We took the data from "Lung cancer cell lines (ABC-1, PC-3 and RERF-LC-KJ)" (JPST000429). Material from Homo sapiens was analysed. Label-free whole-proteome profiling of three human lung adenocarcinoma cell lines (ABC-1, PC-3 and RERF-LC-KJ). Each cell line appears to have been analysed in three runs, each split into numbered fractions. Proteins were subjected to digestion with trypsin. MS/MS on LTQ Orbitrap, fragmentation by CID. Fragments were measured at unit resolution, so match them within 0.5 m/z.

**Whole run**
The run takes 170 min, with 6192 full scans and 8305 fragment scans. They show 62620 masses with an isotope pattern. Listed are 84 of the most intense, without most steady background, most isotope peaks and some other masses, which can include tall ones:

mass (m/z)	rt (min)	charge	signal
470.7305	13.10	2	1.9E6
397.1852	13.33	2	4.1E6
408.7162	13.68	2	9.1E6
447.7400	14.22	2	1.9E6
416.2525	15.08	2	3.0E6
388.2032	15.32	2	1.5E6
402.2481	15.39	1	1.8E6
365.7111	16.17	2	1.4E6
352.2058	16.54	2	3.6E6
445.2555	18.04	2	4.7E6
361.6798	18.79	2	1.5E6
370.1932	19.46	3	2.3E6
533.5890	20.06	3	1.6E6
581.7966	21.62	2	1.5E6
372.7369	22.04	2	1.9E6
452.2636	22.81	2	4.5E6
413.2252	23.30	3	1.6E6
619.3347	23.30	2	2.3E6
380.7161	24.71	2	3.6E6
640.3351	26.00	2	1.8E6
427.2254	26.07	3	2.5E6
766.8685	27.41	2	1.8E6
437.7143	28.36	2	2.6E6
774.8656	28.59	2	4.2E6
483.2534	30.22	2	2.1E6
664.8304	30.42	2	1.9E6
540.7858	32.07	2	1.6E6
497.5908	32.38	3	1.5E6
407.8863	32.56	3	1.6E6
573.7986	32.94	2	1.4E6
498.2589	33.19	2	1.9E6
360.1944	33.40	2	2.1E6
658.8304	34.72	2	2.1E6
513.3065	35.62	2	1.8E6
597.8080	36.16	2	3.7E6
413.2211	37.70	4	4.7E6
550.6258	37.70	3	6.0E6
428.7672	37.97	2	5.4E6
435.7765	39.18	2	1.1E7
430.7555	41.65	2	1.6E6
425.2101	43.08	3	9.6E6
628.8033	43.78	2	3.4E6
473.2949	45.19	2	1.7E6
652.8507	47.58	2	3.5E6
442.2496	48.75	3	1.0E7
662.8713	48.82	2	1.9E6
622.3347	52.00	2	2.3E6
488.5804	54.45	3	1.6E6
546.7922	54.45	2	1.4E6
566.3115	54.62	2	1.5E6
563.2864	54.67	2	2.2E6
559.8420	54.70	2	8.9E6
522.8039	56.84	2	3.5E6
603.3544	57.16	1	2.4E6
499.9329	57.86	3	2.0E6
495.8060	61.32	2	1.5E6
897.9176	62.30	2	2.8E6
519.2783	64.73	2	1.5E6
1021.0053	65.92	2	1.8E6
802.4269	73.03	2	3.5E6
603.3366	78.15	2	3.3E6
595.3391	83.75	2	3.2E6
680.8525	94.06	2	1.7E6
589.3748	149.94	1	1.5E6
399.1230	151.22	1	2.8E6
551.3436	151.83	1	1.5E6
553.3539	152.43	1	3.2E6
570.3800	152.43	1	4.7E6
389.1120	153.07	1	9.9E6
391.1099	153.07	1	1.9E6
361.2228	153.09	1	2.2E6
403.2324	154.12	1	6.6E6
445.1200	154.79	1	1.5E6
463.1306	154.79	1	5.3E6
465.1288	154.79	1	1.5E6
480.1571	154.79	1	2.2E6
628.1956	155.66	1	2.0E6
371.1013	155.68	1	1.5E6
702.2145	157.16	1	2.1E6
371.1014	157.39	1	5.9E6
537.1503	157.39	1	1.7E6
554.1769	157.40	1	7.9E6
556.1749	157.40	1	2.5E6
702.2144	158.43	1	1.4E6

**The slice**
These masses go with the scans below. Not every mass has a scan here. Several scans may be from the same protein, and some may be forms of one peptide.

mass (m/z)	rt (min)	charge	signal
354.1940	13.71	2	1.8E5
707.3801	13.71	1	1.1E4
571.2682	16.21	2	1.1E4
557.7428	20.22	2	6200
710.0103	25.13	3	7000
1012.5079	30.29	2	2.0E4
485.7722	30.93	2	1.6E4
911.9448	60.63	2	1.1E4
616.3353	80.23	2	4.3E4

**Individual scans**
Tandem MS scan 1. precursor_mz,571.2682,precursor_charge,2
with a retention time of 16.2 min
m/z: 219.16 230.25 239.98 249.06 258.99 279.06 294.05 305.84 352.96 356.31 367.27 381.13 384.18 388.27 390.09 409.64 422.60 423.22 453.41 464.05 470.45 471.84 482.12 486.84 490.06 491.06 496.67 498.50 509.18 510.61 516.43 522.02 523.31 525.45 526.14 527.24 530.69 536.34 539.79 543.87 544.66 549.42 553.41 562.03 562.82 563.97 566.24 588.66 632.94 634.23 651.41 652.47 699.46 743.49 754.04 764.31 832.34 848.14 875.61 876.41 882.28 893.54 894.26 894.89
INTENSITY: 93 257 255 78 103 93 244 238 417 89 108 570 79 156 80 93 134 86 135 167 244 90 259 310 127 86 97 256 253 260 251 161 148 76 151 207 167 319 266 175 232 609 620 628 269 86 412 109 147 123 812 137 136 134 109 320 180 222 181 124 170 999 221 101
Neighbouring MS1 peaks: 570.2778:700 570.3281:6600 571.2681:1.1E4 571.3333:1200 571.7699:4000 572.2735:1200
Ions assigned:
294.05 → y2 +M[Oxidation]K
381.13 → y3 +S
509.18 → y4 +Q
651.41 → y6 +AA
764.31 → y7 +L
893.54 → y8 +E
249.06 → b2 +TM[Oxidation]
848.14 → b8
652.47 → y6 M+1
Call: TM[Oxidation]ELAAQSM[Oxidation]K
Probability: 99%
Other possibilities: none close

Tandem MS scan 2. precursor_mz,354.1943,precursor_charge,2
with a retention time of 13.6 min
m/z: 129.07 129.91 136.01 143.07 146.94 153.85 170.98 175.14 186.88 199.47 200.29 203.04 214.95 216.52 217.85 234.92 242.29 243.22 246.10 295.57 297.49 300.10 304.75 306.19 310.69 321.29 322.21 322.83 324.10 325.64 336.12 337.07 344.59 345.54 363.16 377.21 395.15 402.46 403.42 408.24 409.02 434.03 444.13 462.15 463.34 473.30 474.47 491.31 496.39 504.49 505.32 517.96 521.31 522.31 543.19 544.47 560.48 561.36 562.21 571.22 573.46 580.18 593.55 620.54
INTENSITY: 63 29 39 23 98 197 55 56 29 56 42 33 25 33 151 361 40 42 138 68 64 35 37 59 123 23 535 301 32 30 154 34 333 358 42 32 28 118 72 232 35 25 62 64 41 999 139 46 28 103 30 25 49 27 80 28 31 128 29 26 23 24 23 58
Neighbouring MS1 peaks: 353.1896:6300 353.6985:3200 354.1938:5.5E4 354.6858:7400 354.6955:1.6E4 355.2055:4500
Ions assigned:
146.94 → y1 +K
246.10 → y2 +V
402.46 → y4 +GV
473.30 → y5 +A
310.69 → y6^2 +M[Oxidation]
234.92 → b2 +SM[Oxidation]
306.19 → b3 +A
363.16 → b4 +G
462.15 → b5 +V
561.36 → b6 +V
345.54 → parent-H2O^2
474.47 → y5 M+1
562.21 → b6 M+1
Call: SM[Oxidation]AGVVK
Probability: 99%
Other possibilities: none close

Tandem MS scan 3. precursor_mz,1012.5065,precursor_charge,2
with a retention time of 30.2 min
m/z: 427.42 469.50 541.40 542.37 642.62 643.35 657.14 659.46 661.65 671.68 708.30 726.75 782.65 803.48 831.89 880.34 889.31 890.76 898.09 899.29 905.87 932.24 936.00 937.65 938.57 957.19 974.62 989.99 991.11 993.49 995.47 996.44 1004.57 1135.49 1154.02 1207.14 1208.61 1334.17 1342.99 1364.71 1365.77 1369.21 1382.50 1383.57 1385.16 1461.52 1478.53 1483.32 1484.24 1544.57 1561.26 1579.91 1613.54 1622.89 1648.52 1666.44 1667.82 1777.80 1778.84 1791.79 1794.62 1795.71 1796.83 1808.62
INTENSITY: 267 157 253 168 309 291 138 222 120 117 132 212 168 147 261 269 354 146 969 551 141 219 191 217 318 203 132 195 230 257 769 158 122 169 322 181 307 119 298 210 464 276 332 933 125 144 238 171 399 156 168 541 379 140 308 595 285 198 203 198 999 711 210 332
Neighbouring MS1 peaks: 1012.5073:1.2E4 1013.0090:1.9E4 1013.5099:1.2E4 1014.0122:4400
Ions assigned:
1382.50 → y13
1483.32 → y14 +T
1808.62 → y17 +PVE
541.40 → b5
1365.77 → b13
1478.53 → b14 +L
1579.91 → b15 +T
1794.62 → b17 +SQ
898.09 → b17^2
1791.79 → y17-NH3
1461.52 → b14-NH3
1777.80 → b17-NH3
1778.84 → b17-NH3 M+1
1795.71 → b17 M+1
Call: SKPVETPPEQNGTLTSQPN
Probability: 99%
Other possibilities: none close

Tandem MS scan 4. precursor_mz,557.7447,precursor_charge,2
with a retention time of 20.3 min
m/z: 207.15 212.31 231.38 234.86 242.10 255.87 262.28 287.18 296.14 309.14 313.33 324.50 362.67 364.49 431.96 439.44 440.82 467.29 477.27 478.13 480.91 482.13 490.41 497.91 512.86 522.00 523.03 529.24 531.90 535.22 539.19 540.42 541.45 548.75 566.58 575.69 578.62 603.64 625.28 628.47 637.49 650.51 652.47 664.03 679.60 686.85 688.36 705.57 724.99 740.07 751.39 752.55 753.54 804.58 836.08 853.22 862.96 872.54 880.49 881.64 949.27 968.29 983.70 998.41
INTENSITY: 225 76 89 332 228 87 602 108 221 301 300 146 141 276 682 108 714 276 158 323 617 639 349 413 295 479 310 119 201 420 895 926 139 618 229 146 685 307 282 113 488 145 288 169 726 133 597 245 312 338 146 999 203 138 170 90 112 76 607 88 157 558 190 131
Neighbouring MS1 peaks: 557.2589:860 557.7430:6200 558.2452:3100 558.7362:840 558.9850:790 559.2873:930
Ions assigned:
262.28 → y2 +DK
490.41 → y4 +DI
637.49 → y5 +M[Oxidation]
752.55 → y6 +D
880.49 → y7 +Q
440.82 → y7^2
478.13 → b4
625.28 → b5 +M[Oxidation]
968.29 → b8 +DID
207.15 → a2
548.75 → parent-H2O^2
753.54 → y6 M+1
881.64 → y7 M+1
Call: AYQDM[Oxidation]DIDK
Probability: 99%
Other possibilities: none close

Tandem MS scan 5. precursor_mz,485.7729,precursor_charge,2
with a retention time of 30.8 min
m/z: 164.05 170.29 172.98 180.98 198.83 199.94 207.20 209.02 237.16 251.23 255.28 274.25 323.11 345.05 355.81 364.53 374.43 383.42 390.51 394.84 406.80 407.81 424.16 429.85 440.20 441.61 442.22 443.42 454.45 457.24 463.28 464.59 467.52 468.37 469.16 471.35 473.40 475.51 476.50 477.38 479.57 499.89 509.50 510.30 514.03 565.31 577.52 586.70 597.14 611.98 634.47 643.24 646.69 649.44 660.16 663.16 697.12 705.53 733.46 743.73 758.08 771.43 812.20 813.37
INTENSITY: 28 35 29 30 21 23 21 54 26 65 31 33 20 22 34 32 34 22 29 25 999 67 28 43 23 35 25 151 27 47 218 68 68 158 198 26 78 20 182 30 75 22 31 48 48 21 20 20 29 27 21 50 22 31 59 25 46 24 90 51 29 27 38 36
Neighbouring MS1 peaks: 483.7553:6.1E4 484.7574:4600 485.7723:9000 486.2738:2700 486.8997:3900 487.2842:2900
Ions assigned:
345.05 → y3 +AVR
812.20 → y7
406.80 → y7^2
476.50 → parent-H2O^2
Call: SAPELQAVR
Probability: 95%
Other possibilities: none close

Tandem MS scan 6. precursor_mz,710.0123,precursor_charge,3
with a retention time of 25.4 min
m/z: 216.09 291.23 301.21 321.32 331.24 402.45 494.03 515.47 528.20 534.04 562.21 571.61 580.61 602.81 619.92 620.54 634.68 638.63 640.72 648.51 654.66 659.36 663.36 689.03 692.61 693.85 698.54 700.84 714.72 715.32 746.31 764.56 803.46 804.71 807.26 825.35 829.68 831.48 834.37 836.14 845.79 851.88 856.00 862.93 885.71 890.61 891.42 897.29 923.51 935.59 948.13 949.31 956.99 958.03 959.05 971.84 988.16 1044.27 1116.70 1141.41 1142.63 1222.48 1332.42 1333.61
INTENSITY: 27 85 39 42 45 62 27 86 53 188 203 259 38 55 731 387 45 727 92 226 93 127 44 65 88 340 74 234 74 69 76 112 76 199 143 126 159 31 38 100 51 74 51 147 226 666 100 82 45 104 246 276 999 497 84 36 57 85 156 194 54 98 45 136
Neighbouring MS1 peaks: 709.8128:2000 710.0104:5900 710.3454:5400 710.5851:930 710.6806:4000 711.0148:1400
Ions assigned:
803.46 → y8
402.45 → y8^2
1044.27 → y11 +GPS
648.51 → y14^2 +GPP
956.99 → y20^2
638.63 → y20^3
216.09 → b2 +SQ
663.36 → b14^2
301.21 → y3-H2O
948.13 → y20-H2O^2
534.04 → b11-H2O^2
571.61 → y12^2 or b12^2
619.92 → y13^2 or b13^2
890.61 → y9 or b9
1141.41 → y12 or b12
Call: SQPNHTPAGPPGPSSNPVSN[Deamidated]GK
Probability: 40%
Other possibilities: SQPNHTPAGPPGPSSN[Deamidated]PVSNGK (prob. 25%)

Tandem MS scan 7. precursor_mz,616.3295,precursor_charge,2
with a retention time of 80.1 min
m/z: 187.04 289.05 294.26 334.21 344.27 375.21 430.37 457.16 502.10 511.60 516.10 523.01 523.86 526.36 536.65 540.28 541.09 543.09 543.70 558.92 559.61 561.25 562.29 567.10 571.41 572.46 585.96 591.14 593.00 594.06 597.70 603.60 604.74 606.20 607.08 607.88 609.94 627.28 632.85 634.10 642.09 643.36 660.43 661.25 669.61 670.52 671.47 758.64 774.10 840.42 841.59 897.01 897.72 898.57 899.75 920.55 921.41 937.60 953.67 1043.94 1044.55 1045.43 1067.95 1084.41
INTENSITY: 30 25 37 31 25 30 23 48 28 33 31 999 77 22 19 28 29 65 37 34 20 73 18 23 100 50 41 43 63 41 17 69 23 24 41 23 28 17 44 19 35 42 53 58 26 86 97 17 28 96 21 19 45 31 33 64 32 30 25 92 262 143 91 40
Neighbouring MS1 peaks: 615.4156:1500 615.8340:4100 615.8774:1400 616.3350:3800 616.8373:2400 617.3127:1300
Ions assigned:
294.26 → y2 +FK
457.16 → y3 +Y
571.41 → y4 +N
670.52 → y5 +V
840.42 → y7 +GL
1044.55 → y9 +FG
523.01 → y9^2
187.04 → b2 +SV
334.21 → b3 +F
561.25 → b6 +GGL
660.43 → b7 +V
937.60 → b9 +NY
430.37 → b5-H2O
920.55 → b9-NH3
562.29 → b6 M+1
841.59 → y7 M+1
921.41 → b9-NH3 M+1
1045.43 → y9 M+1
Call: SVFGGLVNYFK at M+1
Probability: 85%
Other possibilities: none close

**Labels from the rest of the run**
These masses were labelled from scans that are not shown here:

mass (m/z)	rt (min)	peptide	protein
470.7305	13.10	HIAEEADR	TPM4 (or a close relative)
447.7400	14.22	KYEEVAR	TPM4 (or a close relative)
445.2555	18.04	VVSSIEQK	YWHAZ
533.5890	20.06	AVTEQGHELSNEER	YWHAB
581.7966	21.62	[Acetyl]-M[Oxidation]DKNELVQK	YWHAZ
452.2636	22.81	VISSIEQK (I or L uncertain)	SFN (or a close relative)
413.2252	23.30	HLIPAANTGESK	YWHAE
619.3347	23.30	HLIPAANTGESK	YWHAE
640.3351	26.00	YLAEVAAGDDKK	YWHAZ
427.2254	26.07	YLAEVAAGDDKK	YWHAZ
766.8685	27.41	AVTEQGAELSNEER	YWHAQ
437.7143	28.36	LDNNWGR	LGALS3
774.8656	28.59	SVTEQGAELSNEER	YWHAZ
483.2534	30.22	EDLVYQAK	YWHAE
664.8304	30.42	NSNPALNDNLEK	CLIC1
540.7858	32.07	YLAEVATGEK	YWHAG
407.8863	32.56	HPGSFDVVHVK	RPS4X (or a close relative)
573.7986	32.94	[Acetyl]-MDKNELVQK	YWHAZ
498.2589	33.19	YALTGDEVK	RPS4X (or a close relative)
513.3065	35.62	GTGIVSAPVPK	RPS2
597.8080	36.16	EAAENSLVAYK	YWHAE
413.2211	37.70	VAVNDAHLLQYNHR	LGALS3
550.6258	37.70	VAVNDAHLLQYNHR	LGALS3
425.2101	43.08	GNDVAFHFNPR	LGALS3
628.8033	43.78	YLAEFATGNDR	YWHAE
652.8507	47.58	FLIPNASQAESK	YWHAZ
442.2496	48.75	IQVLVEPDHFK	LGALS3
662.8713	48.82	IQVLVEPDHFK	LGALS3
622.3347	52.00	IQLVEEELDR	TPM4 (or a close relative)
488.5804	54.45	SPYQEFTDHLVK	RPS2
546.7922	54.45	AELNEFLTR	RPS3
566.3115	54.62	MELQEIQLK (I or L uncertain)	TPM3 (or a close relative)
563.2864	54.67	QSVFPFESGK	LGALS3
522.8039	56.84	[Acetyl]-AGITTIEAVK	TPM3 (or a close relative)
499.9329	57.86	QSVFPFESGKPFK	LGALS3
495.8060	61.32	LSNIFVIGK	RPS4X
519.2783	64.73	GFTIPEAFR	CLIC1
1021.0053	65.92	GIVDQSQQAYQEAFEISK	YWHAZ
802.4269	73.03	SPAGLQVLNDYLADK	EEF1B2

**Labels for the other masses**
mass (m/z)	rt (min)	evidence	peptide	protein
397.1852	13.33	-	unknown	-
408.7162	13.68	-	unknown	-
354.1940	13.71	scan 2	SM[Oxidation]AGVVK	CHMP1B
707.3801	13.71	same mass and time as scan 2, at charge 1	SM[Oxidation]AGVVK	CHMP1B
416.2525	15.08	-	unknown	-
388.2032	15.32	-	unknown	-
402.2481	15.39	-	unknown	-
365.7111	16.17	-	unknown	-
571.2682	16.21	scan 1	TM[Oxidation]ELAAQSM[Oxidation]K	CHMP4A
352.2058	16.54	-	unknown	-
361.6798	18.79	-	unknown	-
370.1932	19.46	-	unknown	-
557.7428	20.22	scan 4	AYQDM[Oxidation]DIDK	CHMP4A
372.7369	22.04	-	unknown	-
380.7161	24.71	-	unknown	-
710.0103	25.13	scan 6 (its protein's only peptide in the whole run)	SQPNHTPAGPPGPSSNPVSN[Deamidated]GK (only a guess)	NABP2, if the peptide is right (rests on one peptide)
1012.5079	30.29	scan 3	SKPVETPPEQNGTLTSQPN	SNAP29
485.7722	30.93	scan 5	SAPELQAVR	COPE
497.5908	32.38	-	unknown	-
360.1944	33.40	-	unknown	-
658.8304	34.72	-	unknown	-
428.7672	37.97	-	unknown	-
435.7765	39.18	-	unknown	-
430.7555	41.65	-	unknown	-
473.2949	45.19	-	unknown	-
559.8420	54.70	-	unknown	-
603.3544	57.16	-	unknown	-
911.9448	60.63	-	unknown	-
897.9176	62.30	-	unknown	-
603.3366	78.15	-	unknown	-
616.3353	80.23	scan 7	SVFGGLVNYFK at M+1	SNAP29
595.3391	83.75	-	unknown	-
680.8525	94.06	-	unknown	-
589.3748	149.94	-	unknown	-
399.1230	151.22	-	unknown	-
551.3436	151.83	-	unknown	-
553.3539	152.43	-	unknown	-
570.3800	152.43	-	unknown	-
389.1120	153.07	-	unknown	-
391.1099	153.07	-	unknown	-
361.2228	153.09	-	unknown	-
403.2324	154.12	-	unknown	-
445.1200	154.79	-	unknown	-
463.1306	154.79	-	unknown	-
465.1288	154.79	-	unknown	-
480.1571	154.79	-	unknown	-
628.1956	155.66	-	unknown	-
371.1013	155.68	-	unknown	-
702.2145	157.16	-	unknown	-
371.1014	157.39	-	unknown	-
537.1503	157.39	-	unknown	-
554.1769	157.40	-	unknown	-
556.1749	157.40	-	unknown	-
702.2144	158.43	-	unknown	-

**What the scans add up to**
- Scans 1 and 4: 2 peptides of Charged multivesicular body protein 4a (CHMP4A, Q9BY43). These scans cover residues 105-114 and 116-124 of its 222 residues.
- Scans 3 and 7: 2 peptides of Synaptosomal-associated protein 29 (SNAP29, O95721). These scans cover residues 114-143 of its 258 residues.